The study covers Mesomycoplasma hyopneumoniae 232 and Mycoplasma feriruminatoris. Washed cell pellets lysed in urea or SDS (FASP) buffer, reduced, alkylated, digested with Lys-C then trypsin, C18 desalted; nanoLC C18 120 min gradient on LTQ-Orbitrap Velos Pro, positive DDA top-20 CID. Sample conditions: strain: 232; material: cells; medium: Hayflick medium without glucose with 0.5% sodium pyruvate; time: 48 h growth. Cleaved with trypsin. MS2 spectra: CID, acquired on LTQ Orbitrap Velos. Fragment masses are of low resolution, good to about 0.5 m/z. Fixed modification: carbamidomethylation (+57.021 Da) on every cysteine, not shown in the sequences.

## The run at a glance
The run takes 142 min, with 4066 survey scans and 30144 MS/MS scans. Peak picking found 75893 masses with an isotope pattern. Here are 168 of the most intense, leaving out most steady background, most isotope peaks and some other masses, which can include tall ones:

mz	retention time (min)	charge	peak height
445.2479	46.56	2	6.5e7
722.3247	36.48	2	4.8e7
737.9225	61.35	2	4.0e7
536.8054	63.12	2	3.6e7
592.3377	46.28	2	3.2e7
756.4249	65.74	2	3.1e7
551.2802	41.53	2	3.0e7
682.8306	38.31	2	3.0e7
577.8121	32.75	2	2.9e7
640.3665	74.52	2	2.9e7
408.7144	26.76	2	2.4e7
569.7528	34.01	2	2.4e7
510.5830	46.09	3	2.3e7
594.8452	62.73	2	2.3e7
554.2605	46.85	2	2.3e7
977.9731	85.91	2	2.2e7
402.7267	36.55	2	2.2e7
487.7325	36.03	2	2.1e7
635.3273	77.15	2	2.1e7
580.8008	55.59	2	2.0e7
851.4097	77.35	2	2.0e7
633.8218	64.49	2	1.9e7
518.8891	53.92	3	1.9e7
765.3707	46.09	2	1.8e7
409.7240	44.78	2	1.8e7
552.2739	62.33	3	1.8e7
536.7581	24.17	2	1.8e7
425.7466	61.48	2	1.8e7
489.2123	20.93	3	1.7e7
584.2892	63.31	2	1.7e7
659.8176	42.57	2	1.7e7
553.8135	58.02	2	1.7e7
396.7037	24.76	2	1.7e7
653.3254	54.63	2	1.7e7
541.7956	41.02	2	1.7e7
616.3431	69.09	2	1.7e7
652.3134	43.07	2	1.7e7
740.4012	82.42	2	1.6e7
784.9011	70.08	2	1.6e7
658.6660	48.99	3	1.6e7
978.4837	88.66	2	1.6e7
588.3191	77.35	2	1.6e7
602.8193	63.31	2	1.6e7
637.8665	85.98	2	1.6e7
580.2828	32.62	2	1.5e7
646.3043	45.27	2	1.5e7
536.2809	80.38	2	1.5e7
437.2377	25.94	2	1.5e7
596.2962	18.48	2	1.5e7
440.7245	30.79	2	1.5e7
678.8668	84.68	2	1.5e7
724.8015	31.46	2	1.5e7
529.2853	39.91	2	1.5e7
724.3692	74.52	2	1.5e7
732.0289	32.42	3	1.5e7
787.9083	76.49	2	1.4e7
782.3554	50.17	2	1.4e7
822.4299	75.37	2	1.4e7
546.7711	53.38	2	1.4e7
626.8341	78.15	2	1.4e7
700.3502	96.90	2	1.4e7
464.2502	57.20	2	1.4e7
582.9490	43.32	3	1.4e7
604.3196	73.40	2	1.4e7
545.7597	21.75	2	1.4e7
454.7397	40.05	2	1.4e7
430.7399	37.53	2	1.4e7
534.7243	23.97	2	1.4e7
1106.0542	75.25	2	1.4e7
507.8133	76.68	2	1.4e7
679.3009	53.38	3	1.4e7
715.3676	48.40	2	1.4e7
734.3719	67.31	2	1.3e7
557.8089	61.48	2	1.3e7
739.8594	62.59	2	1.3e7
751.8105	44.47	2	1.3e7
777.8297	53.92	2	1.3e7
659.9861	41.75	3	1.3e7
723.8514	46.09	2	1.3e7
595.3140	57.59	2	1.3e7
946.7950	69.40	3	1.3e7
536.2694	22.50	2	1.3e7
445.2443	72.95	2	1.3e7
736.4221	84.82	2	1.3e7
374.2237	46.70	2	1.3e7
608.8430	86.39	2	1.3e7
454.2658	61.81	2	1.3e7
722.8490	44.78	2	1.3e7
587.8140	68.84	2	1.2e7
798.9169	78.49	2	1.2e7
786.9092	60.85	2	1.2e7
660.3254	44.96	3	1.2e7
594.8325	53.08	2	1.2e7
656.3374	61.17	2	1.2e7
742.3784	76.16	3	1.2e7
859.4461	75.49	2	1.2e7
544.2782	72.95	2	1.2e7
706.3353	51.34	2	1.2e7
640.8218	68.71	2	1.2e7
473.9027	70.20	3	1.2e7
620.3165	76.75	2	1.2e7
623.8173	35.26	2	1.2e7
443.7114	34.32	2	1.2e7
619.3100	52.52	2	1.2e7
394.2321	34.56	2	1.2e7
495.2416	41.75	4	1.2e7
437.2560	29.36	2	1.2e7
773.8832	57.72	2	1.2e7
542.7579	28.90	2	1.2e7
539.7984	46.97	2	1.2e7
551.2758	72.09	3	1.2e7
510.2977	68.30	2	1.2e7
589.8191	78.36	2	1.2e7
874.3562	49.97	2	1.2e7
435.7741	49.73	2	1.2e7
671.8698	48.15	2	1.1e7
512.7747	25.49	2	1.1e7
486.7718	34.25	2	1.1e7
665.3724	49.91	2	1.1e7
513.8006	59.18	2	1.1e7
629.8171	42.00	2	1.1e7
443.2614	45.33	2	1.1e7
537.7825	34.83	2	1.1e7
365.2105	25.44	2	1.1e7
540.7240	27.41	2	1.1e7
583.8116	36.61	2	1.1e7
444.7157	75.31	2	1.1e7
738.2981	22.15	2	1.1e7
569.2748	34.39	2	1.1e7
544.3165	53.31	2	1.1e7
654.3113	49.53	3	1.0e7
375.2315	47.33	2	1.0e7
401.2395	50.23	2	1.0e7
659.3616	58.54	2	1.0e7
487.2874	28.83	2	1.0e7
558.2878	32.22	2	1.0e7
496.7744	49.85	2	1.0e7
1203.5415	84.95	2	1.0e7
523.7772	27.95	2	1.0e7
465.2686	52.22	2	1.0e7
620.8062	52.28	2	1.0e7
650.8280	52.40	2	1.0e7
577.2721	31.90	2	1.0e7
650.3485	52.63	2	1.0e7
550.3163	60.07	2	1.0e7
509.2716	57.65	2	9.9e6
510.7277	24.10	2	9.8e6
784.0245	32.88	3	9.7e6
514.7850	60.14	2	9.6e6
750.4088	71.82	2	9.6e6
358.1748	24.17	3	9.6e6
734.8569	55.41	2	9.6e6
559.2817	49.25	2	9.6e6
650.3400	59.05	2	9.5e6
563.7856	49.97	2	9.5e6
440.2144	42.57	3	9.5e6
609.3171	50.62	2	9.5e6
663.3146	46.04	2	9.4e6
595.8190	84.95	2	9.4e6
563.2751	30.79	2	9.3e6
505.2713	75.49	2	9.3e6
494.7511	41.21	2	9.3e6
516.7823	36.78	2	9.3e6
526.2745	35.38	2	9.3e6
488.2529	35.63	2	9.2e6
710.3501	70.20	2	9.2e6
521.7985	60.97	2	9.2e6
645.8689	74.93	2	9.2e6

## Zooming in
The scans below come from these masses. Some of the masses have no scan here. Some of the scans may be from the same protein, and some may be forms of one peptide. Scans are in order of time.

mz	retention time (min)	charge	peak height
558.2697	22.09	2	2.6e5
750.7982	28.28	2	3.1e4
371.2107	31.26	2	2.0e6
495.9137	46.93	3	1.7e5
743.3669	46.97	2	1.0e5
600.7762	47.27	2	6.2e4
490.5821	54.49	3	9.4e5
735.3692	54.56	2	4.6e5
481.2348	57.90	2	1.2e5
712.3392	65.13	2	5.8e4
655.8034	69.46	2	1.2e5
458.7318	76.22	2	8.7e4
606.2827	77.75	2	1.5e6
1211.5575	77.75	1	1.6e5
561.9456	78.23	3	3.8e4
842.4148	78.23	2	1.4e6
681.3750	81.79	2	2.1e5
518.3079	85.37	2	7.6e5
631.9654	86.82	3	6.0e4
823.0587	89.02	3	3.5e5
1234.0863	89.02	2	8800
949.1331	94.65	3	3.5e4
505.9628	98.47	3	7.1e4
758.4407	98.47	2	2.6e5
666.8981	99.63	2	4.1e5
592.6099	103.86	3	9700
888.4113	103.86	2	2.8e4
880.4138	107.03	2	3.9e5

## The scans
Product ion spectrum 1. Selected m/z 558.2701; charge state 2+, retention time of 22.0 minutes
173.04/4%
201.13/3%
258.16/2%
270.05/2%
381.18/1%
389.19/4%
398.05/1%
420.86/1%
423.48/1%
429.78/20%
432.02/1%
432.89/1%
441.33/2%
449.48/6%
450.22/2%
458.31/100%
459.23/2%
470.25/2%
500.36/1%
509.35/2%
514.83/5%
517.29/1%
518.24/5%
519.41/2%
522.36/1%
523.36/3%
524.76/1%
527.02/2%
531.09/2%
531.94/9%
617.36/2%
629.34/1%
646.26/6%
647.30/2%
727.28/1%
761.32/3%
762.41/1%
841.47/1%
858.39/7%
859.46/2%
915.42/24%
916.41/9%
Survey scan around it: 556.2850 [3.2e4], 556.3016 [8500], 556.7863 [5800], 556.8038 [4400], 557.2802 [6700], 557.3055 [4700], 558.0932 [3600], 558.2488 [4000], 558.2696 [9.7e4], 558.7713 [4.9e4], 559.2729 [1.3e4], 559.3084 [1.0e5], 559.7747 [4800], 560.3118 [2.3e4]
Shortlist: {"SLGPDQENQK": "very strong, 99%"}
Protein: Methionine aminopeptidase (map, Q601J3, Mesomycoplasma hyopneumoniae)
Peaks accounted for: 173.04 [a(2)] | 201.13 [b(2)] | 389.19 [y(3)] | 429.78 [y(7)^2] | 458.31 [y(8)^2] | 470.25 [b(5)] | 514.83 [y(9)^2] | 518.24 [y(4)] | 519.41 [y(4) M+1] | 646.26 [y(5)] | 647.30 [y(5) M+1] | 761.32 [y(6)] | 762.41 [y(6) M+1] | 858.39 [y(7)] | 859.46 [y(7) M+1] | 915.42 [y(8)] | 916.41 [y(8) M+1]

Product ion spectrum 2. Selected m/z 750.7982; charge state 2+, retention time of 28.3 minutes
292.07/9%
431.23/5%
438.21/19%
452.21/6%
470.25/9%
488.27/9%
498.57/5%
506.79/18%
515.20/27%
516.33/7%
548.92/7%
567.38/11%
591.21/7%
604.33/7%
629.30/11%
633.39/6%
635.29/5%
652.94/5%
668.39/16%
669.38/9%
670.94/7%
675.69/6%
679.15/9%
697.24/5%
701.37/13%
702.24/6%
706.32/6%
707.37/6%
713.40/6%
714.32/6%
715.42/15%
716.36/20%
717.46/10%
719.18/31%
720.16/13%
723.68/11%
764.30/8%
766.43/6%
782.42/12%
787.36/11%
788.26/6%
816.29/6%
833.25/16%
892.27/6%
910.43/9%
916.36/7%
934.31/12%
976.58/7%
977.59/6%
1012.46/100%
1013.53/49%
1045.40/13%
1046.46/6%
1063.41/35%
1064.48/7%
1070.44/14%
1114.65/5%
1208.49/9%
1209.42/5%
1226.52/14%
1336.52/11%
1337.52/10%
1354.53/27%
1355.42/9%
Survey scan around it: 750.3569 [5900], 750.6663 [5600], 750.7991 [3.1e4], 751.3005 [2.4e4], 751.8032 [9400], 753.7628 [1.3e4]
Shortlist: {"AETECQNTEYQQ": "very strong, 99%"}
Protein: Keratin, type I cytoskeletal 10 (KRT10, P13645, Homo sapiens) (or a close relative), a common contaminant
Peaks accounted for: 431.23 [b(4)] | 438.21 [y(3)] | 567.38 [y(4)] | 591.21 [b(5)] | 668.39 [y(5)] | 669.38 [y(5) M+1] | 701.37 [b(6)-H2O] | 719.18 [b(6)] | 720.16 [b(6) M+1] | 764.30 [y(6)-H2O] | 782.42 [y(6)] | 816.29 [b(7)-NH3] | 833.25 [b(7)] | 892.27 [y(7)-H2O] | 910.43 [y(7)] | 916.36 [b(8)-H2O] | 934.31 [b(8)] | 1045.40 [b(9)-H2O] | 1063.41 [b(9)] | 1064.48 [b(9) M+1] | 1070.44 [y(8)] | 1208.49 [b(10)-H2O] | 1226.52 [b(10)] | 1336.52 [b(11)-H2O] | 1354.53 [b(11)] | 1355.42 [b(11) M+1]

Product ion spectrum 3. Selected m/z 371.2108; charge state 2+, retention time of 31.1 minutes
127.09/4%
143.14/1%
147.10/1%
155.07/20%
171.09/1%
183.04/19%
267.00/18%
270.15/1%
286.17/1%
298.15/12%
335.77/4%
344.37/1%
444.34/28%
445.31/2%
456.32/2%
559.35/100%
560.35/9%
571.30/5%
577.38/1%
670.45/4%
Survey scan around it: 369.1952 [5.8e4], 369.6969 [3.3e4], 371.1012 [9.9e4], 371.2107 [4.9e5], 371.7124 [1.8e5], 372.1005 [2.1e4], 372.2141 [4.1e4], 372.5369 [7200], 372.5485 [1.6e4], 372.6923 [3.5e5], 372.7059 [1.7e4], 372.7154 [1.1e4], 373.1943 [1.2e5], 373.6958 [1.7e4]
Shortlist: none found

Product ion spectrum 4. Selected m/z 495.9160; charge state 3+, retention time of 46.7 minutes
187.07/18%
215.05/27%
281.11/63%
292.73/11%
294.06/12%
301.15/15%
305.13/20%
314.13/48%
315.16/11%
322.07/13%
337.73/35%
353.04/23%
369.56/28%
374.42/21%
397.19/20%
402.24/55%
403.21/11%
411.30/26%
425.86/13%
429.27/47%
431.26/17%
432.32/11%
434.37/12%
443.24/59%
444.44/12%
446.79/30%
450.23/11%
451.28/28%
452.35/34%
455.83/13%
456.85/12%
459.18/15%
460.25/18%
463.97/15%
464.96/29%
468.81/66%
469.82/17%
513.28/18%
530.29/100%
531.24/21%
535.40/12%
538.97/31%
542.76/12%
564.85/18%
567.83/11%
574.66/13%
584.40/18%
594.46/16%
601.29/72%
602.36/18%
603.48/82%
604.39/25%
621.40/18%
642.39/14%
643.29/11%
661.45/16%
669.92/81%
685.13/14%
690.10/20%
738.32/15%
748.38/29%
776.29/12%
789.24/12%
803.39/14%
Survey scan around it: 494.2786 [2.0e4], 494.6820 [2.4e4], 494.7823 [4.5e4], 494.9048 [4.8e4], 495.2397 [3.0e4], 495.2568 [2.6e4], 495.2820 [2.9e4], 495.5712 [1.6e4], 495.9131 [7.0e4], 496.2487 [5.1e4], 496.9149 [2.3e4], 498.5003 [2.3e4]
Shortlist: {"M(ox)PLHQDFAQNIR": "very strong, 99%"}
Protein: Probable cytosol aminopeptidase (pepA, Q600J3, Mesomycoplasma hyopneumoniae)
Peaks accounted for: 369.56 [b(6)^2] | 402.24 [y(3)] | 403.21 [y(3) M+1] | 443.24 [b(7)^2] | 513.28 [y(4)-NH3] | 530.29 [y(4)] | 531.24 [y(4) M+1] | 542.76 [b(9)^2] | 564.85 [y(9)^2] | 601.29 [y(5)] | 602.36 [y(5) M+1] | 621.40 [y(10)^2] | 669.92 [y(11)^2] | 738.32 [b(6)] | 748.38 [y(6)]

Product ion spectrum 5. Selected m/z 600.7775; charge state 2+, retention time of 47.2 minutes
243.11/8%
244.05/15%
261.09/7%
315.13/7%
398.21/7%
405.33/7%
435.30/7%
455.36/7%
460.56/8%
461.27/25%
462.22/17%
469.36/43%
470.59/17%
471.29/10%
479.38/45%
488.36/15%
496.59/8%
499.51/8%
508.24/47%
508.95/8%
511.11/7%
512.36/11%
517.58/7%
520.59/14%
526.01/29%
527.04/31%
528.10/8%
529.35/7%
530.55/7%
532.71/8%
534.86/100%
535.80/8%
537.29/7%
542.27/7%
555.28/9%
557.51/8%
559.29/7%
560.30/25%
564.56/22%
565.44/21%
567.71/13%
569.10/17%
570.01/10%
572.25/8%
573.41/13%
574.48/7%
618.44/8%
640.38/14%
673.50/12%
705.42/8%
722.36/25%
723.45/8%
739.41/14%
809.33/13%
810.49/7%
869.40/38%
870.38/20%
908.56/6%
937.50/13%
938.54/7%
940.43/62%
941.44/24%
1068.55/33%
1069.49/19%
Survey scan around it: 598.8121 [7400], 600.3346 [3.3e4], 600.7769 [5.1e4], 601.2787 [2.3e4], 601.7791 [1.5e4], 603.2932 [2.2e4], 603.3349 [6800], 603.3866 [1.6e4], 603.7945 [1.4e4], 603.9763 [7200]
Shortlist: {"MPLHQDFAQN": "very strong, 99%"}
Protein: Probable cytosol aminopeptidase (pepA, Q600J3, Mesomycoplasma hyopneumoniae)
Peaks accounted for: 243.11 [y(2)-H2O] | 261.09 [y(2)] | 315.13 [y(3)-NH3] | 435.30 [b(7)^2] | 461.27 [b(4)-H2O or y(4)-H2O] | 479.38 [y(4) or b(4)] | 534.86 [b(9)^2] | 722.36 [y(6) or b(6)] | 869.40 [b(7)] | 870.38 [b(7) M+1] | 940.43 [b(8)] | 941.44 [b(8) M+1] | 1068.55 [b(9)] | 1069.49 [y(9)]

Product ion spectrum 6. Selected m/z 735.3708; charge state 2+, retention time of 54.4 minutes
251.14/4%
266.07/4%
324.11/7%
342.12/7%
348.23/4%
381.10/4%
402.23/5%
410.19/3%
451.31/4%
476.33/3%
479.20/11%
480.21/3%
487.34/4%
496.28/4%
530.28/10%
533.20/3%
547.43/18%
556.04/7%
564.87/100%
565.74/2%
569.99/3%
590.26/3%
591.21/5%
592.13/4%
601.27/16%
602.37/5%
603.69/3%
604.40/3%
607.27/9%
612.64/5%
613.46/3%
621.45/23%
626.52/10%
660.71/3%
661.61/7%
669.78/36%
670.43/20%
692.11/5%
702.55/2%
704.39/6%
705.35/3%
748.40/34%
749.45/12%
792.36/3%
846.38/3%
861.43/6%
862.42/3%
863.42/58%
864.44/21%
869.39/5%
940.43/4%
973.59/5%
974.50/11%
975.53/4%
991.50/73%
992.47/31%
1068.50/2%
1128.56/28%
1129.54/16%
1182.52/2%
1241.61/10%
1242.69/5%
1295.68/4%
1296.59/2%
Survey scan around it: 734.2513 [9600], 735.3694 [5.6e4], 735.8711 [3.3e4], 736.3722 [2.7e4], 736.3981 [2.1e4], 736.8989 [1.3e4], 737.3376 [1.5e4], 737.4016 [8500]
Against scan 4, the neutral mass is about 16.00 Da lighter. Shared peaks include scan 4's y(3), y(4), y(5), y(6), y(9)^2, y(10)^2 and y(11)^2.
Shortlist: {"MPLHQDFAQNIR": "very strong, 99%"}
Protein: Probable cytosol aminopeptidase (pepA, Q600J3, Mesomycoplasma hyopneumoniae)
Peaks accounted for: 324.11 [b(3)-H2O] | 342.12 [b(3)] | 402.23 [y(3)] | 451.31 [a(4)] | 479.20 [b(4)] | 480.21 [b(4) M+1] | 496.28 [y(8)^2] | 530.28 [y(4)] | 564.87 [y(9)^2] | 590.26 [b(5)-NH3] | 601.27 [y(5)] | 602.37 [y(5) M+1] | 607.27 [b(5)] | 621.45 [y(10)^2] | 669.78 [y(11)^2] | 704.39 [b(6)-H2O] | 748.40 [y(6)] | 749.45 [y(6) M+1] | 846.38 [y(7)-NH3] | 863.42 [y(7)] | 864.44 [y(7) M+1] | 869.39 [b(7)] | 940.43 [b(8)] | 974.50 [y(8)-NH3] | 975.53 [y(8)-NH3 M+1] | 991.50 [y(8)] | 992.47 [y(8) M+1] | 1068.50 [b(9)] | 1128.56 [y(9)] | 1129.54 [y(9) M+1] | 1182.52 [b(10)] | 1241.61 [y(10)] | 1242.69 [y(10) M+1] | 1295.68 [b(11)] | 1296.59 [b(11) M+1]

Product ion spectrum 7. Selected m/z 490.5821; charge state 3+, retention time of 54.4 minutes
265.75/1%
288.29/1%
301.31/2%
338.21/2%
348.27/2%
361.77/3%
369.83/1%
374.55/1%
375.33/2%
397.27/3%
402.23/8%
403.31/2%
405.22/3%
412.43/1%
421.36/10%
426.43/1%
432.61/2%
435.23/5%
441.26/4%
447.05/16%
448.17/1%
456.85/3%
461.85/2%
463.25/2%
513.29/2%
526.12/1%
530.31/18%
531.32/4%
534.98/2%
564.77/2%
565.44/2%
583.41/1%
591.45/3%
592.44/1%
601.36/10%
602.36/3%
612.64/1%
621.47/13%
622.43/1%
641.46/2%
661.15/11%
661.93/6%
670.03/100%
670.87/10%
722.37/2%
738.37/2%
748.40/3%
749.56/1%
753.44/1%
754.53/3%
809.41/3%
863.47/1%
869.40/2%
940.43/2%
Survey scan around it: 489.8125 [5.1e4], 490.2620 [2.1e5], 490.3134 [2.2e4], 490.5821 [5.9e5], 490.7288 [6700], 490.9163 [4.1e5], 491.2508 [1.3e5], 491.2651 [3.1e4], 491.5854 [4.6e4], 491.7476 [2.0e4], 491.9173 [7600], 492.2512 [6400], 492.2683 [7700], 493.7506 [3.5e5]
The same neutral mass as scan 6, at another charge and at about the same time. Recurring here: that scan's y(3), y(4), y(5), y(6), y(7), y(9)^2, y(10)^2 and y(11)^2.
Shortlist: {"MPLHQDFAQNIR": "very strong, 99%"}
Protein: Probable cytosol aminopeptidase (pepA, Q600J3, Mesomycoplasma hyopneumoniae)
Peaks accounted for: 361.77 [b(6)^2] | 402.23 [y(3)] | 403.31 [y(3) M+1] | 435.23 [b(7)^2] | 447.05 [y(11)^3] | 461.85 [b(8)-H2O^2] | 513.29 [y(4)-NH3] | 530.31 [y(4)] | 531.32 [y(4) M+1] | 534.98 [b(9)^2] | 564.77 [y(9)^2] | 601.36 [y(5)] | 602.36 [y(5) M+1] | 621.47 [y(10)^2] | 661.15 [y(11)-H2O^2 or y(11)-NH3^2] | 670.03 [y(11)^2] | 722.37 [b(6)] | 748.40 [y(6)] | 749.56 [y(6) M+1] | 863.47 [y(7)] | 869.40 [b(7)] | 940.43 [b(8)]

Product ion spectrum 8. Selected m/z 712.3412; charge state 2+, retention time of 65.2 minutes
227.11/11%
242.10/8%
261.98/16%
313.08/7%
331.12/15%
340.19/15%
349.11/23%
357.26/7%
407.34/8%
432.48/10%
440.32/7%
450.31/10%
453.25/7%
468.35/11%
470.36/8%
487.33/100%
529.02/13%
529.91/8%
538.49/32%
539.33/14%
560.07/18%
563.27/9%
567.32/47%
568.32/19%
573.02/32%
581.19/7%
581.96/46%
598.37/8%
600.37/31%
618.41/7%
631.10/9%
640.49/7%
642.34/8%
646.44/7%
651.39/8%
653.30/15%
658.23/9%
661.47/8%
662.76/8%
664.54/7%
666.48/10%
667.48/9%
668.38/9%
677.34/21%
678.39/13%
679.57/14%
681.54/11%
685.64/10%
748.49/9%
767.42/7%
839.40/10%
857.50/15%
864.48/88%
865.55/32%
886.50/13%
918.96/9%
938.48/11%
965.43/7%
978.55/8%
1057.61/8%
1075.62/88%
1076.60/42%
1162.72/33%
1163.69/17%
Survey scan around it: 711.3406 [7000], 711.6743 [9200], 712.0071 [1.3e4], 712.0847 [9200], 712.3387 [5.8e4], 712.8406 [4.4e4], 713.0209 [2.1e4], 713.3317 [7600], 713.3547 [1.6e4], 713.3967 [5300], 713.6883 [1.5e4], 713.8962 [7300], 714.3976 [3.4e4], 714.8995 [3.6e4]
Shortlist: {"CTSPNPTVCFLK": "very strong, 99%"}
Peaks accounted for: 242.10 [y(2)-H2O] | 261.98 [b(2)] | 331.12 [b(3)-H2O] | 349.11 [b(3)] | 407.34 [y(3)] | 538.49 [y(9)^2] | 560.07 [b(5)] | 567.32 [y(4)] | 568.32 [y(4) M+1] | 581.96 [y(10)^2] | 666.48 [y(5)] | 767.42 [y(6)] | 839.40 [b(8)-H2O] | 857.50 [b(8)] | 864.48 [y(7)] | 865.55 [y(7) M+1] | 978.55 [y(8)] | 1057.61 [y(9)-H2O] | 1075.62 [y(9)] | 1076.60 [y(9) M+1] | 1162.72 [y(10)] | 1163.69 [y(10) M+1]

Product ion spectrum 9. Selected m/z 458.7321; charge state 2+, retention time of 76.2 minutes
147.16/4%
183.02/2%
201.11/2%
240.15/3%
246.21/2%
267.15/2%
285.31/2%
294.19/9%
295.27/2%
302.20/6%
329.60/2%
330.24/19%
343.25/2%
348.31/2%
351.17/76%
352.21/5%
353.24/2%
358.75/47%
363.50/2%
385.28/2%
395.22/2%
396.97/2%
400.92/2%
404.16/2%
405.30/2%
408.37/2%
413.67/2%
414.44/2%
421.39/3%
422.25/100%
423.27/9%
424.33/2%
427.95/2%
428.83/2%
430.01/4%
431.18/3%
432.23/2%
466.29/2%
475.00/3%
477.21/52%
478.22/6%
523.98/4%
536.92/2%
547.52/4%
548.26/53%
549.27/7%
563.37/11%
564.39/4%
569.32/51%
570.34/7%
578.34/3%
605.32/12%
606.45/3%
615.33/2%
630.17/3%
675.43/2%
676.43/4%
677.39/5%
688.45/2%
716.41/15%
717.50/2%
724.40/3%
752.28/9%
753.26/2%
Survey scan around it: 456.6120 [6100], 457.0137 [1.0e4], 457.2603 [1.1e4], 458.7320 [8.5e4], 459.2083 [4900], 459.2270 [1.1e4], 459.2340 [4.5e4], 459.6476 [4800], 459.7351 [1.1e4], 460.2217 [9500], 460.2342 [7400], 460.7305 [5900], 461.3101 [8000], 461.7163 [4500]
Shortlist: {"EAFFAGFK": "strong, 95%"}
Protein: Methionine aminopeptidase (map, Q601J3, Mesomycoplasma hyopneumoniae)
Peaks accounted for: 147.16 [y(1)] | 183.02 [b(2)-H2O] | 294.19 [y(2)] | 330.24 [b(3)-H2O] | 348.31 [b(3)] | 351.17 [y(3)] | 352.21 [y(3) M+1] | 358.75 [y(6)^2] | 422.25 [y(4)] | 423.27 [y(4) M+1] | 477.21 [b(4)-H2O] | 478.22 [b(4)-H2O M+1] | 548.26 [b(5)-H2O] | 549.27 [b(5)-H2O M+1] | 569.32 [y(5)] | 570.34 [y(5) M+1] | 605.32 [b(6)-H2O] | 606.45 [b(6)-H2O M+1] | 716.41 [y(6)] | 717.50 [y(6) M+1] | 752.28 [b(7)-H2O] | 753.26 [b(7)-H2O M+1]

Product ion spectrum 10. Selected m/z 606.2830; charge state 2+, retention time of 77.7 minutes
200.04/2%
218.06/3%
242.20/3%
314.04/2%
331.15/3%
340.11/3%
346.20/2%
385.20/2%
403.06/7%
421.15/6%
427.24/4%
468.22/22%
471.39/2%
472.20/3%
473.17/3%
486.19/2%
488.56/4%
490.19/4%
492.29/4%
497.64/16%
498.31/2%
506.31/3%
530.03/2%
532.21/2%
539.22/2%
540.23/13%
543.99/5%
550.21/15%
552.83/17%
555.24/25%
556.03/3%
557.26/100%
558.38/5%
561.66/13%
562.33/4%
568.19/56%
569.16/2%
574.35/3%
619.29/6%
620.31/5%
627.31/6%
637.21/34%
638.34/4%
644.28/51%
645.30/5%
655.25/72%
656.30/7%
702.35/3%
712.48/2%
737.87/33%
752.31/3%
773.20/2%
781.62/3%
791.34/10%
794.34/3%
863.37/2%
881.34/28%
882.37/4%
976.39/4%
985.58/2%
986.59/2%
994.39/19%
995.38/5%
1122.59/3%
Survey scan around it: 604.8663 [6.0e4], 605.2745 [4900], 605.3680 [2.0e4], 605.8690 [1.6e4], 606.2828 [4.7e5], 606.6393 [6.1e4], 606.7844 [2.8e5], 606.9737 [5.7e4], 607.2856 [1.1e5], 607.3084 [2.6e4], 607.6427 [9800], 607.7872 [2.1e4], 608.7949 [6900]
Shortlist: {"FGSEFSPELQA": "very strong, 99%"}
Peaks accounted for: 200.04 [y(2)-H2O] | 218.06 [y(2)] | 331.15 [y(3)] | 403.06 [b(4)-H2O] | 421.15 [b(4)] | 539.22 [y(5)-H2O] | 540.23 [y(5)-NH3 or a(5)] | 550.21 [b(5)-H2O] | 557.26 [y(5)] | 558.38 [y(5) M+1] | 568.19 [b(5)] | 569.16 [b(5) M+1] | 637.21 [b(6)-H2O] | 638.34 [b(6)-H2O M+1] | 644.28 [y(6)] | 645.30 [y(6) M+1] | 655.25 [b(6)] | 656.30 [b(6) M+1] | 752.31 [b(7)] | 791.34 [y(7)] | 863.37 [b(8)-H2O] | 881.34 [b(8)] | 882.37 [b(8) M+1] | 976.39 [b(9)-H2O] | 994.39 [b(9)] | 995.38 [b(9) M+1] | 1122.59 [b(10)]

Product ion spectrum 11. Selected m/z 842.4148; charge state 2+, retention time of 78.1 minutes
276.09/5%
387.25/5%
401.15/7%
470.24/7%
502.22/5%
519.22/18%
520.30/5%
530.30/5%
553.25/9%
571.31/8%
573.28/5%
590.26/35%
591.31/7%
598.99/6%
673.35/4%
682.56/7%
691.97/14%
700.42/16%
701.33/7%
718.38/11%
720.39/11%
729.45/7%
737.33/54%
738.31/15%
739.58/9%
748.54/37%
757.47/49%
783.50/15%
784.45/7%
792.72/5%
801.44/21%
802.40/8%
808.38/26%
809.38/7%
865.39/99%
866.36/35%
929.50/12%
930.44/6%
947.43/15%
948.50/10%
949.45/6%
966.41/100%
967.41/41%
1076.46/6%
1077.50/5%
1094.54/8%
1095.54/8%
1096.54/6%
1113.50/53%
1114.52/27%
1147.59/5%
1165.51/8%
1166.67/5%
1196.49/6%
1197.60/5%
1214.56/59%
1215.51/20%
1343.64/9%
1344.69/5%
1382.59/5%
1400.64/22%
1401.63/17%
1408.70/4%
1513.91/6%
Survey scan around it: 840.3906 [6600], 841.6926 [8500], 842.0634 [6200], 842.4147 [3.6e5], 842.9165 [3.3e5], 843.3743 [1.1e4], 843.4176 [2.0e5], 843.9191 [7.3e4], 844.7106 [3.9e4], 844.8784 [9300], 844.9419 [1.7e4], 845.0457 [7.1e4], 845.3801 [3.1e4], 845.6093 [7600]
Shortlist: {"VALGETFTGAFANEEK": "very strong, 99%"}
Protein: Probable cytosol aminopeptidase (pepA, Q600J3, Mesomycoplasma hyopneumoniae)
Peaks accounted for: 276.09 [y(2)] | 387.25 [y(3)-H2O] | 470.24 [b(5)] | 502.22 [y(4)-NH3] | 519.22 [y(4)] | 520.30 [y(4) M+1] | 553.25 [b(6)-H2O] | 571.31 [b(6)] | 573.28 [y(5)-NH3] | 590.26 [y(5)] | 591.31 [y(5) M+1] | 691.97 [y(13)-H2O^2] | 700.42 [b(7)-H2O] | 701.33 [b(7)-H2O M+1] | 718.38 [b(7)] | 720.39 [y(6)-NH3] | 737.33 [y(6)] | 738.31 [y(6) M+1] | 748.54 [y(14)-H2O^2] | 757.47 [y(14)^2] | 801.44 [b(8)-H2O] | 808.38 [y(7)] | 809.38 [y(7) M+1] | 865.39 [y(8)] | 866.36 [y(8) M+1] | 929.50 [b(10)-H2O] | 947.43 [b(10)] | 948.50 [b(10) M+1] | 966.41 [y(9)] | 967.41 [y(9) M+1] | 1076.46 [b(11)-H2O] | 1077.50 [b(11)-H2O M+1] | 1094.54 [b(11)] | 1095.54 [y(10)-H2O] | 1113.50 [y(10)] | 1114.52 [y(10) M+1] | 1147.59 [b(12)-H2O] | 1165.51 [b(12)] | 1166.67 [b(12) M+1] | 1196.49 [y(11)-H2O] | 1214.56 [y(11)] | 1215.51 [y(11) M+1] | 1343.64 [y(12)] | 1344.69 [y(12) M+1] | 1382.59 [y(13)-H2O] | 1400.64 [y(13)] | 1401.63 [y(13) M+1] | 1408.70 [b(14)]

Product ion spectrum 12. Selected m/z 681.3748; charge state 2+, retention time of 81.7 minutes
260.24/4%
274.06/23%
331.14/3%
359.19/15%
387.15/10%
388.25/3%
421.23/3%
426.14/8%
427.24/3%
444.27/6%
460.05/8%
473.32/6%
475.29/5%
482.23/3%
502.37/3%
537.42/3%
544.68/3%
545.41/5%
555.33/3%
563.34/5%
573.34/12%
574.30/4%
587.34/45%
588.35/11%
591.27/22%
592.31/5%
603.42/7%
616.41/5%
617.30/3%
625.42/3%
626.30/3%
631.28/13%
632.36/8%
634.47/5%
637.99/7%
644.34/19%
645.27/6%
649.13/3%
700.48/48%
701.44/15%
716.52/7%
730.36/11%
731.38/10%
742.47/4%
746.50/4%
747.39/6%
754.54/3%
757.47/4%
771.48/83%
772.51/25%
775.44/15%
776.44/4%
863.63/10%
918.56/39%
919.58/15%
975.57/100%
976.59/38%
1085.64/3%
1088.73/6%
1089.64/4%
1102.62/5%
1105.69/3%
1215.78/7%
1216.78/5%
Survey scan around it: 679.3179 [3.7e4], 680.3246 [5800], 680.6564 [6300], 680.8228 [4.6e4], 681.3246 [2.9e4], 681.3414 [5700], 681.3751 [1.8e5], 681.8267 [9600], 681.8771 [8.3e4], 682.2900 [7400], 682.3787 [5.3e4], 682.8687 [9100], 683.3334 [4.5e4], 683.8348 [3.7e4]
Shortlist: {"TGDIGFAINNVIK": "very strong, 99%"}
Protein: Methionine aminopeptidase (map, Q601J3, Mesomycoplasma hyopneumoniae)
Peaks accounted for: 260.24 [y(2)] | 274.06 [b(3)] | 359.19 [y(3) or a(4)] | 387.15 [b(4)] | 388.25 [b(4) M+1] | 426.14 [b(5)-H2O] | 427.24 [b(5)-H2O M+1] | 444.27 [b(5)] | 460.05 [y(8)^2] | 473.32 [y(4)] | 573.34 [b(6)-H2O] | 574.30 [b(6)-H2O M+1] | 587.34 [y(5)] | 588.35 [y(5) M+1] | 591.27 [b(6)] | 592.31 [b(6) M+1] | 631.28 [y(12)^2] | 644.34 [b(7)-H2O] | 645.27 [b(7)-H2O M+1] | 700.48 [y(6)] | 701.44 [y(6) M+1] | 747.39 [a(8)] | 754.54 [y(7)-NH3] | 757.47 [b(8)-H2O] | 771.48 [y(7)] | 772.51 [y(7) M+1] | 775.44 [b(8)] | 776.44 [b(8) M+1] | 918.56 [y(8)] | 919.58 [y(8) M+1] | 975.57 [y(9)] | 976.59 [y(9) M+1] | 1088.73 [y(10)] | 1089.64 [y(10) M+1] | 1102.62 [b(11)] | 1215.78 [b(12)] | 1216.78 [b(12) M+1]

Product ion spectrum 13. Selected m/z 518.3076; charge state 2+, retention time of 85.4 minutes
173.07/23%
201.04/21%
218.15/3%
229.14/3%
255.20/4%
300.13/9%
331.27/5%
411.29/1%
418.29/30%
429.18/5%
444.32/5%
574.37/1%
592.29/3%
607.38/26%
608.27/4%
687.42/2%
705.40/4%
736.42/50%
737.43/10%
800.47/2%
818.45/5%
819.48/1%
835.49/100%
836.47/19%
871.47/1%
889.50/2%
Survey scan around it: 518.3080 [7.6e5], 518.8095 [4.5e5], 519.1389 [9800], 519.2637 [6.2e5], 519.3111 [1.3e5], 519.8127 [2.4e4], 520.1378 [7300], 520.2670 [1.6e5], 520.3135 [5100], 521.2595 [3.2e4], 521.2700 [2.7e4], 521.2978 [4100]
Shortlist: {"SLVEYILAK": "very strong, 99%"}
Protein: Probable cytosol aminopeptidase (pepA, Q600J3, Mesomycoplasma hyopneumoniae)
Peaks accounted for: 173.07 [a(2)] | 201.04 [b(2)] | 218.15 [y(2)] | 300.13 [b(3)] | 331.27 [y(3)] | 411.29 [b(4)-H2O] | 418.29 [y(7)^2] | 429.18 [b(4)] | 444.32 [y(4)] | 574.37 [b(5)-H2O] | 592.29 [b(5)] | 607.38 [y(5)] | 608.27 [y(5) M+1] | 687.42 [b(6)-H2O] | 705.40 [b(6)] | 736.42 [y(6)] | 737.43 [y(6) M+1] | 800.47 [b(7)-H2O] | 835.49 [y(7)] | 836.47 [y(7) M+1] | 871.47 [b(8)-H2O] | 889.50 [b(8)]

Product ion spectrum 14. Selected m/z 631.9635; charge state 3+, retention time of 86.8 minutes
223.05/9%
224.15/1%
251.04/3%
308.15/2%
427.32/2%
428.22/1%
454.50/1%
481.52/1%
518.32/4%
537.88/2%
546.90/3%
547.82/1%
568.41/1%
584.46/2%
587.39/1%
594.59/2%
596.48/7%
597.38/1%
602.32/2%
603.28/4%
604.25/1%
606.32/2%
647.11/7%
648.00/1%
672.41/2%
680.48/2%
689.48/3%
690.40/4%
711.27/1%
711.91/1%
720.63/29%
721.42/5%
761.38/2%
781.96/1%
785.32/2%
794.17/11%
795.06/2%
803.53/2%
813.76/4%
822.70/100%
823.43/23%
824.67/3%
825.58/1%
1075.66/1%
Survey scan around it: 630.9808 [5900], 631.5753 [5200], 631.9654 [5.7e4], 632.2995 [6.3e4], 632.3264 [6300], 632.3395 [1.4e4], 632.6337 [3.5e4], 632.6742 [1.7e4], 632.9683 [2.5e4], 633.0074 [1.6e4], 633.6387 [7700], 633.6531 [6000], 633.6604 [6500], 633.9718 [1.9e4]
Shortlist: {"SYGFFTPYEFSGHGIGK": "strong, 90%"}
Protein: Methionine aminopeptidase (map, Q601J3, Mesomycoplasma hyopneumoniae)
Peaks accounted for: 223.05 [a(2)] | 251.04 [b(2)] | 308.15 [b(3)] | 537.88 [b(9)-H2O^2] | 546.90 [b(9)^2] | 596.48 [y(11)^2] | 602.32 [b(5)] | 603.28 [y(16)^3] | 647.11 [y(12)^2] | 720.63 [y(13)^2] | 794.17 [y(14)^2] | 822.70 [y(15)^2]

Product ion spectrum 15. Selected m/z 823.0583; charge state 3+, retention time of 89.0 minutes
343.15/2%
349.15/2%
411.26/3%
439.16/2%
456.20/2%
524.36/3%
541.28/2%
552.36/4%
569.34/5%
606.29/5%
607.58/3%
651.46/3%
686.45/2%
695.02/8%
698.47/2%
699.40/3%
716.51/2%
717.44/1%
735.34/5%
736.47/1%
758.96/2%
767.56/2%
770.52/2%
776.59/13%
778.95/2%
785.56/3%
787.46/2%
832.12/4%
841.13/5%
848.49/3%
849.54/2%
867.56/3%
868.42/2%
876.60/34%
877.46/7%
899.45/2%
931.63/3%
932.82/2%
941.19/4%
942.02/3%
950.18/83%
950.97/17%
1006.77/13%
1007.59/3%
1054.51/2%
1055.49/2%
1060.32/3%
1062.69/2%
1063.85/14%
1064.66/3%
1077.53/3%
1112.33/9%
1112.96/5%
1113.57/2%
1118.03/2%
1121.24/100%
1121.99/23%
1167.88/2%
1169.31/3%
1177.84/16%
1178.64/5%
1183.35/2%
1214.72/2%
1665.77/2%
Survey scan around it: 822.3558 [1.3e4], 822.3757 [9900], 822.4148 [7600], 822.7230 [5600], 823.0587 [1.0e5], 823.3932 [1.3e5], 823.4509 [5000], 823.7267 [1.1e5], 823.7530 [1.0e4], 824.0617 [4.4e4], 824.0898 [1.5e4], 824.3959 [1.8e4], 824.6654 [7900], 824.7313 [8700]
Shortlist: {"ILDNLFAEYSSHNDLESGIDSK": "very strong, 99%"}
Protein: dUTP diphosphatase (mhp284, Q601B8, Mesomycoplasma hyopneumoniae)
Peaks accounted for: 349.15 [y(3)] | 456.20 [b(4)] | 552.36 [b(5)-NH3] | 569.34 [b(5)] | 606.29 [y(6)] | 651.46 [y(12)^2] | 695.02 [y(13)^2] | 699.40 [b(6)-NH3] | 735.34 [y(7)] | 736.47 [y(7) M+1] | 776.59 [y(14)^2] | 787.46 [b(7)] | 841.13 [y(15)^2] | 848.49 [y(8)] | 849.54 [y(8) M+1] | 876.60 [y(16)^2] | 931.63 [b(16)^2] | 950.18 [y(17)^2] | 1006.77 [y(18)^2] | 1063.85 [y(19)^2] | 1077.53 [y(10)] | 1112.33 [y(20)-H2O^2 or y(20)-NH3^2] | 1121.24 [y(20)^2] | 1177.84 [y(21)^2]

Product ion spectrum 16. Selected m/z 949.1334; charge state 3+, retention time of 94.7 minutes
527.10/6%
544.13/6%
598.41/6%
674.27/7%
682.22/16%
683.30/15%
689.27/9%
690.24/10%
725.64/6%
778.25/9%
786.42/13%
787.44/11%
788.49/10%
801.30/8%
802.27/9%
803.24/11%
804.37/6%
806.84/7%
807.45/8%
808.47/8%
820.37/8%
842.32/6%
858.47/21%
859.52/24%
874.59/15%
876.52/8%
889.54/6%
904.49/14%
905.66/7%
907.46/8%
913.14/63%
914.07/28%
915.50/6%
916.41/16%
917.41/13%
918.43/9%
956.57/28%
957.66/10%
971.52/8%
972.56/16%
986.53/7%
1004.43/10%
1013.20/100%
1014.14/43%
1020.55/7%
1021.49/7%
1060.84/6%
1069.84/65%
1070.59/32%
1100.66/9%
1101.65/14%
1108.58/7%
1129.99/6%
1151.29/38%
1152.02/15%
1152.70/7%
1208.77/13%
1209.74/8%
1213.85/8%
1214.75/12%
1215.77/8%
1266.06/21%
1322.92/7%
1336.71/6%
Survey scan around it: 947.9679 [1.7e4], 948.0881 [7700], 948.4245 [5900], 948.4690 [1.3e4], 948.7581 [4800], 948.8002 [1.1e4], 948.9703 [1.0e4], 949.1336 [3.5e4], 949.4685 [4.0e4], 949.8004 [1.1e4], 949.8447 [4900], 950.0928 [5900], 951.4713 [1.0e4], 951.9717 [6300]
Shortlist: no confident match

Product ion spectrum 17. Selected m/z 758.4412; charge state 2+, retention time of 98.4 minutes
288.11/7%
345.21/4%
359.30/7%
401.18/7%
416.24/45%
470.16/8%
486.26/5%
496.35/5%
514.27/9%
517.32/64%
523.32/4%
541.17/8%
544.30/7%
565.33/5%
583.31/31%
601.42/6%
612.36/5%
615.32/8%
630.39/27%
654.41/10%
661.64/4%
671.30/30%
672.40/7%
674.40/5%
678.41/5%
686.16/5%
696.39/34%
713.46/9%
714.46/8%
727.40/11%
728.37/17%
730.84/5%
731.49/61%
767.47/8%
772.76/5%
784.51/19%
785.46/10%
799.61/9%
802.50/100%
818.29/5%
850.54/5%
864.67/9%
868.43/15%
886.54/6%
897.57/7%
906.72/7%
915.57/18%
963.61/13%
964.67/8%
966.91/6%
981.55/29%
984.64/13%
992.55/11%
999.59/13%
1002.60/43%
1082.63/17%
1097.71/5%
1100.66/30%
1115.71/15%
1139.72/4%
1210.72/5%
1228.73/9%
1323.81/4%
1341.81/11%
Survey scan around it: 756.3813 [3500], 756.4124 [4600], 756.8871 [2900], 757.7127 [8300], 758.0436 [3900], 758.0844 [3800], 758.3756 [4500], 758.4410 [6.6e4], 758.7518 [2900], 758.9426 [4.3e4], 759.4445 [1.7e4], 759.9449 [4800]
Shortlist: {"ASEIISIATLTGAIR": "very strong, 99%"}
Protein: Probable cytosol aminopeptidase (pepA, Q600J3, Mesomycoplasma hyopneumoniae)
Peaks accounted for: 288.11 [b(3)] | 359.30 [y(3)] | 401.18 [b(4)] | 416.24 [y(4)] | 486.26 [a(5)] | 496.35 [b(5)-H2O] | 514.27 [b(5)] | 517.32 [y(5)] | 583.31 [b(6)-H2O] | 601.42 [b(6)] | 612.36 [y(6)-H2O] | 630.39 [y(6)] | 696.39 [b(7)-H2O] | 713.46 [y(7)-H2O] | 731.49 [y(7)] | 767.47 [b(8)-H2O] | 784.51 [y(8)-H2O] | 802.50 [y(8)] | 868.43 [b(9)-H2O] | 886.54 [b(9)] | 897.57 [y(9)-H2O] | 915.57 [y(9)] | 981.55 [b(10)-H2O] | 984.64 [y(10)-H2O] | 999.59 [b(10)] | 1002.60 [y(10)] | 1082.63 [b(11)-H2O] | 1097.71 [y(11)-H2O] | 1100.66 [b(11)] | 1115.71 [y(11)] | 1139.72 [b(12)-H2O] | 1228.73 [y(12) or b(13)] | 1323.81 [b(14)-H2O] | 1341.81 [b(14)]

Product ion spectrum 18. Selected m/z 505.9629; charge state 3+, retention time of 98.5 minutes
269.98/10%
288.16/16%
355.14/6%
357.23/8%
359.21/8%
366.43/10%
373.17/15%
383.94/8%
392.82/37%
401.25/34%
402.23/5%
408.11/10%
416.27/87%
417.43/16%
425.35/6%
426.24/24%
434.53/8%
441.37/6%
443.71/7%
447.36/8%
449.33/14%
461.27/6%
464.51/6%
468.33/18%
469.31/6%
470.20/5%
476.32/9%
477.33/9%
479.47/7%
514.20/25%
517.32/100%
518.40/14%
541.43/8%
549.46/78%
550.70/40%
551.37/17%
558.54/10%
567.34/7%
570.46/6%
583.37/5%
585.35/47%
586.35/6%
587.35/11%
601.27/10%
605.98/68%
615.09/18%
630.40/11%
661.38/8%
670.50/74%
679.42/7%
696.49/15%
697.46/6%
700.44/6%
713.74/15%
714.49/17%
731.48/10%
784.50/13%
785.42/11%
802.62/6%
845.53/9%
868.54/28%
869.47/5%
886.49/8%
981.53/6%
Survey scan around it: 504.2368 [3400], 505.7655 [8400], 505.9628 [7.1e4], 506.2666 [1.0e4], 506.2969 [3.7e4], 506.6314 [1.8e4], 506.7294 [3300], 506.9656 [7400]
The same neutral mass as scan 17, in a different charge state and at about the same time. Recurring here: that scan's b(6), b(9), y(3), y(4), y(5), y(6), y(7) and y(8).
Shortlist: {"ASEIISIATLTGAIR": "very strong, 99%"}
Protein: Probable cytosol aminopeptidase (pepA, Q600J3, Mesomycoplasma hyopneumoniae)
Peaks accounted for: 288.16 [b(3) or y(2)] | 359.21 [y(3)] | 366.43 [y(7)^2] | 373.17 [a(4)] | 401.25 [b(4)] | 402.23 [b(4) M+1] | 416.27 [y(4)] | 417.43 [y(4) M+1] | 443.71 [b(9)^2] | 449.33 [y(9)-H2O^2] | 514.20 [b(5)] | 517.32 [y(5)] | 518.40 [y(5) M+1] | 549.46 [y(11)-H2O^2] | 558.54 [y(11)^2] | 570.46 [b(12)-H2O^2] | 583.37 [b(6)-H2O] | 601.27 [b(6)] | 605.98 [b(13)-H2O^2 or y(12)-H2O^2] | 615.09 [y(12)^2 or b(13)^2] | 630.40 [y(6)] | 670.50 [y(13)-H2O^2] | 679.42 [y(13)^2] | 731.48 [y(7)] | 784.50 [y(8)-H2O] | 802.62 [y(8)] | 886.49 [b(9)] | 981.53 [b(10)-H2O]

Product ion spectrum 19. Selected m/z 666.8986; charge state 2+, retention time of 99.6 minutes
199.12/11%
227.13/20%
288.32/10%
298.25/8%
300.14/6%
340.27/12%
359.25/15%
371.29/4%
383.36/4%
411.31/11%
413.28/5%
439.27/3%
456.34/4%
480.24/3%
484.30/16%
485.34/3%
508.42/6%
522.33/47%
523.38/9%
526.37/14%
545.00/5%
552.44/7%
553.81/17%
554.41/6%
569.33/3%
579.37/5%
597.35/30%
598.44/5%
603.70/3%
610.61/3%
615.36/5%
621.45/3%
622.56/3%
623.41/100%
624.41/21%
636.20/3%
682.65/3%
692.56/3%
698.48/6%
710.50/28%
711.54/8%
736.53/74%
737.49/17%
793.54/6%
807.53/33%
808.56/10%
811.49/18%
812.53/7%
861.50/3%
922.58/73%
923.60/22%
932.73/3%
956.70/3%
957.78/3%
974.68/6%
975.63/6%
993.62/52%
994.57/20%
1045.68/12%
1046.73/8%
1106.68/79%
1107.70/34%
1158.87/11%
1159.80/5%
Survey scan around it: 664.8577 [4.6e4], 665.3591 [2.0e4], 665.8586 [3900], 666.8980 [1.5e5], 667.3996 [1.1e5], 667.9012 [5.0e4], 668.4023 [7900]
Shortlist: {"LILADAITYAIR": "very strong, 99%"}
Protein: Probable cytosol aminopeptidase (pepA, Q600J3, Mesomycoplasma hyopneumoniae)
Peaks accounted for: 199.12 [a(2)] | 227.13 [b(2)] | 288.32 [y(2)] | 340.27 [b(3)] | 359.25 [y(3)] | 383.36 [a(4)] | 411.31 [b(4)] | 508.42 [b(5)-H2O] | 522.33 [y(4)] | 523.38 [y(4) M+1] | 526.37 [b(5)] | 553.81 [y(10)^2] | 579.37 [b(6)-H2O] | 597.35 [b(6)] | 598.44 [b(6) M+1] | 610.61 [y(11)^2] | 623.41 [y(5)] | 624.41 [y(5) M+1] | 692.56 [b(7)-H2O] | 710.50 [b(7)] | 711.54 [b(7) M+1] | 736.53 [y(6)] | 737.49 [y(6) M+1] | 793.54 [b(8)-H2O] | 807.53 [y(7)] | 808.56 [y(7) M+1] | 811.49 [b(8)] | 812.53 [b(8) M+1] | 922.58 [y(8)] | 923.60 [y(8) M+1] | 956.70 [b(9)-H2O] | 974.68 [b(9)] | 975.63 [y(9)-H2O] | 993.62 [y(9)] | 994.57 [y(9) M+1] | 1045.68 [b(10)] | 1046.73 [b(10) M+1] | 1106.68 [y(10)] | 1107.70 [y(10) M+1] | 1158.87 [b(11)] | 1159.80 [b(11) M+1]

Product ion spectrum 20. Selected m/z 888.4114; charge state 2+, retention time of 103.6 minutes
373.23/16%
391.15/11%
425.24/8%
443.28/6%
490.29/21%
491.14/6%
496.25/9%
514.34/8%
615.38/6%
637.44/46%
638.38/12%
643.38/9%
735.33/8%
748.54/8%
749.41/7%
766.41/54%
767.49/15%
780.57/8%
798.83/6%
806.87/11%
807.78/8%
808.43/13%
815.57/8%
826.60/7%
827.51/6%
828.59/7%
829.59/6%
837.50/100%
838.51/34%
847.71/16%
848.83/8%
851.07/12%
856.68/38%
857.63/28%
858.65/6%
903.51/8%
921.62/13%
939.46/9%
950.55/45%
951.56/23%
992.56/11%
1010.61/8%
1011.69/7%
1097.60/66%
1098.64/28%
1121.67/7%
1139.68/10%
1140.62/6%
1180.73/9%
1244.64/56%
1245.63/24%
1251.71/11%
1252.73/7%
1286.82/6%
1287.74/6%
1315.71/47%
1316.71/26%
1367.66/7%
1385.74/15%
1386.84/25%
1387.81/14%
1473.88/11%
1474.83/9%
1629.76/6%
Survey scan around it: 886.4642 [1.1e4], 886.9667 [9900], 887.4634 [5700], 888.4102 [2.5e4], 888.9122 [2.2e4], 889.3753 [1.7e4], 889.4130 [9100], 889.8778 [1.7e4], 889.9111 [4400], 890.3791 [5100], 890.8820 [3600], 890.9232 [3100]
Shortlist: {"AGSSSAAM(ox)FLAEFVEDK": "very strong, 99%"}
Protein: Probable cytosol aminopeptidase (pepA, Q600J3, Mesomycoplasma hyopneumoniae)
Peaks accounted for: 373.23 [y(3)-H2O or b(5)-NH3] | 391.15 [y(3)] | 443.28 [b(6)-H2O] | 490.29 [y(4)] | 491.14 [y(4) M+1] | 514.34 [b(7)-H2O] | 637.44 [y(5)] | 638.38 [y(5) M+1] | 748.54 [y(6)-H2O] | 766.41 [y(6)] | 767.49 [y(6) M+1] | 808.43 [b(9)-H2O] | 826.60 [b(9)] | 837.50 [y(7)] | 838.51 [y(7) M+1] | 939.46 [b(10)] | 950.55 [y(8)] | 951.56 [y(8) M+1] | 992.56 [b(11)-H2O] | 1010.61 [b(11)] | 1097.60 [y(9)] | 1098.64 [y(9) M+1] | 1121.67 [b(12)-H2O] | 1139.68 [b(12)] | 1140.62 [b(12) M+1] | 1244.64 [y(10)] | 1245.63 [y(10) M+1] | 1286.82 [b(13)] | 1287.74 [b(13) M+1] | 1315.71 [y(11)] | 1316.71 [y(11) M+1] | 1367.66 [b(14)-H2O] | 1385.74 [b(14)] | 1386.84 [y(12)] | 1387.81 [y(12) M+1] | 1473.88 [y(13)] | 1474.83 [y(13) M+1] | 1629.76 [b(16)]

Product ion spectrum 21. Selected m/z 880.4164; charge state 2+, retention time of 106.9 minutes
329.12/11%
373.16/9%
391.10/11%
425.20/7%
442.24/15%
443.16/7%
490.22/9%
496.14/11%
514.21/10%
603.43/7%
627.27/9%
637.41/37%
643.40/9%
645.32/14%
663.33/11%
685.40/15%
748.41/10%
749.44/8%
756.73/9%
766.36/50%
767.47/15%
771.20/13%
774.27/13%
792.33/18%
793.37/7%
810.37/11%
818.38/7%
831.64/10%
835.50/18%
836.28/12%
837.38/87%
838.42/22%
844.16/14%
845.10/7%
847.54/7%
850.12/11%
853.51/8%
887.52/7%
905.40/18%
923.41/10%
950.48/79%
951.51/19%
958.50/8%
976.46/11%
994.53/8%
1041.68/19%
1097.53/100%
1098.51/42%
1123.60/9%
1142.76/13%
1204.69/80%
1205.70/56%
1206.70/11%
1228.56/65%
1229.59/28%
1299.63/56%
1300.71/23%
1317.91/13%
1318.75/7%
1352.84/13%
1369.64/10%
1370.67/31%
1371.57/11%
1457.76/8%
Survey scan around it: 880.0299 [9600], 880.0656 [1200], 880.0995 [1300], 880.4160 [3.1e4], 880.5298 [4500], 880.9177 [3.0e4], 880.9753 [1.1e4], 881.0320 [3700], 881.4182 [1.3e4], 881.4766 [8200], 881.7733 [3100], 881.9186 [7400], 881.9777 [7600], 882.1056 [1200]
Relative to scan 20, this peptide measures about 15.99 Da lighter. Shared peaks include that scan's y(3), y(4), y(5), y(6), y(7), y(8) and y(9). Moved by the same mass: scan 20's b(9) to 810.37, b(10) to 923.41, b(11) to 994.53, b(12) to 1123.60, b(14) to 1369.64.
Shortlist: {"AGSSSAAMFLAEFVEDK": "very strong, 99%"}
Protein: Probable cytosol aminopeptidase (pepA, Q600J3, Mesomycoplasma hyopneumoniae)
Peaks accounted for: 373.16 [y(3)-H2O or b(5)-NH3] | 391.10 [y(3)] | 490.22 [y(4)] | 514.21 [b(7)-H2O] | 637.41 [y(5)] | 645.32 [b(8)-H2O] | 663.33 [b(8)] | 748.41 [y(6)-H2O] | 766.36 [y(6)] | 767.47 [y(6) M+1] | 792.33 [b(9)-H2O] | 793.37 [b(9)-H2O M+1] | 810.37 [b(9)] | 837.38 [y(7)] | 838.42 [y(7) M+1] | 905.40 [b(10)-H2O] | 923.41 [b(10)] | 950.48 [y(8)] | 951.51 [y(8) M+1] | 976.46 [b(11)-H2O] | 994.53 [b(11)] | 1097.53 [y(9)] | 1098.51 [y(9) M+1] | 1123.60 [b(12)] | 1228.56 [y(10)] | 1229.59 [y(10) M+1] | 1299.63 [y(11)] | 1300.71 [y(11) M+1] | 1369.64 [b(14)] | 1370.67 [y(12)] | 1371.57 [y(12) M+1] | 1457.76 [y(13)]

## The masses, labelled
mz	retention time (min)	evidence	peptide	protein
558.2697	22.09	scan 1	SLGPDQENQK	map
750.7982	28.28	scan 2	AETECQNTEYQQ	KRT10 of Homo sapiens (or a close relative), a contaminant
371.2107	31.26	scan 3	not assigned	-
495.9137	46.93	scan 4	M(ox)PLHQDFAQNIR	pepA
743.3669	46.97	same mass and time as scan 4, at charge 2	M(ox)PLHQDFAQNIR	pepA
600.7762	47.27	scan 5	MPLHQDFAQN	pepA
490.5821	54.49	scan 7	MPLHQDFAQNIR	pepA
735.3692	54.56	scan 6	MPLHQDFAQNIR	pepA
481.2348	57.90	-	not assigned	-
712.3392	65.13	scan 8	CTSPNPTVCFLK	-
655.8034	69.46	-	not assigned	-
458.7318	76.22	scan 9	EAFFAGFK	map
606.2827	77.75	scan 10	FGSEFSPELQA	-
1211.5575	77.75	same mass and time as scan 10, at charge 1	FGSEFSPELQA	-
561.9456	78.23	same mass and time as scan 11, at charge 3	VALGETFTGAFANEEK	pepA
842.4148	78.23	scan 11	VALGETFTGAFANEEK	pepA
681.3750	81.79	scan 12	TGDIGFAINNVIK	map
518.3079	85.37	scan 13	SLVEYILAK	pepA
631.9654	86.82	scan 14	SYGFFTPYEFSGHGIGK	map
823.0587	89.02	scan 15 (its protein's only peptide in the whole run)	ILDNLFAEYSSHNDLESGIDSK	mhp284 (rests on one peptide)
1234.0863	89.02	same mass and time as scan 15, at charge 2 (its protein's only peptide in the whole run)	ILDNLFAEYSSHNDLESGIDSK	mhp284 (rests on one peptide)
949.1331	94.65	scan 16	not assigned	-
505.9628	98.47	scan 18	ASEIISIATLTGAIR	pepA
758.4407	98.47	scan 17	ASEIISIATLTGAIR	pepA
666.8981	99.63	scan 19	LILADAITYAIR	pepA
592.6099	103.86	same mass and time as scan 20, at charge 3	AGSSSAAM(ox)FLAEFVEDK	pepA
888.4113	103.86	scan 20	AGSSSAAM(ox)FLAEFVEDK	pepA
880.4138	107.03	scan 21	AGSSSAAMFLAEFVEDK	pepA

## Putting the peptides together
- Scans 1, 9, 12 and 14: 4 peptides of Methionine aminopeptidase (map, Q601J3, Mesomycoplasma hyopneumoniae). These scans cover residues 111-120, 127-134 and 142-171 of its 250 residues.
- Scans 4, 5, 6, 7, 11, 13, 17, 18, 19, 20 and 21: 7 peptides of Probable cytosol aminopeptidase (pepA, Q600J3, Mesomycoplasma hyopneumoniae). These scans cover residues 318-329, 333-363, 382-393, 409-425 and 449-457 of its 459 residues.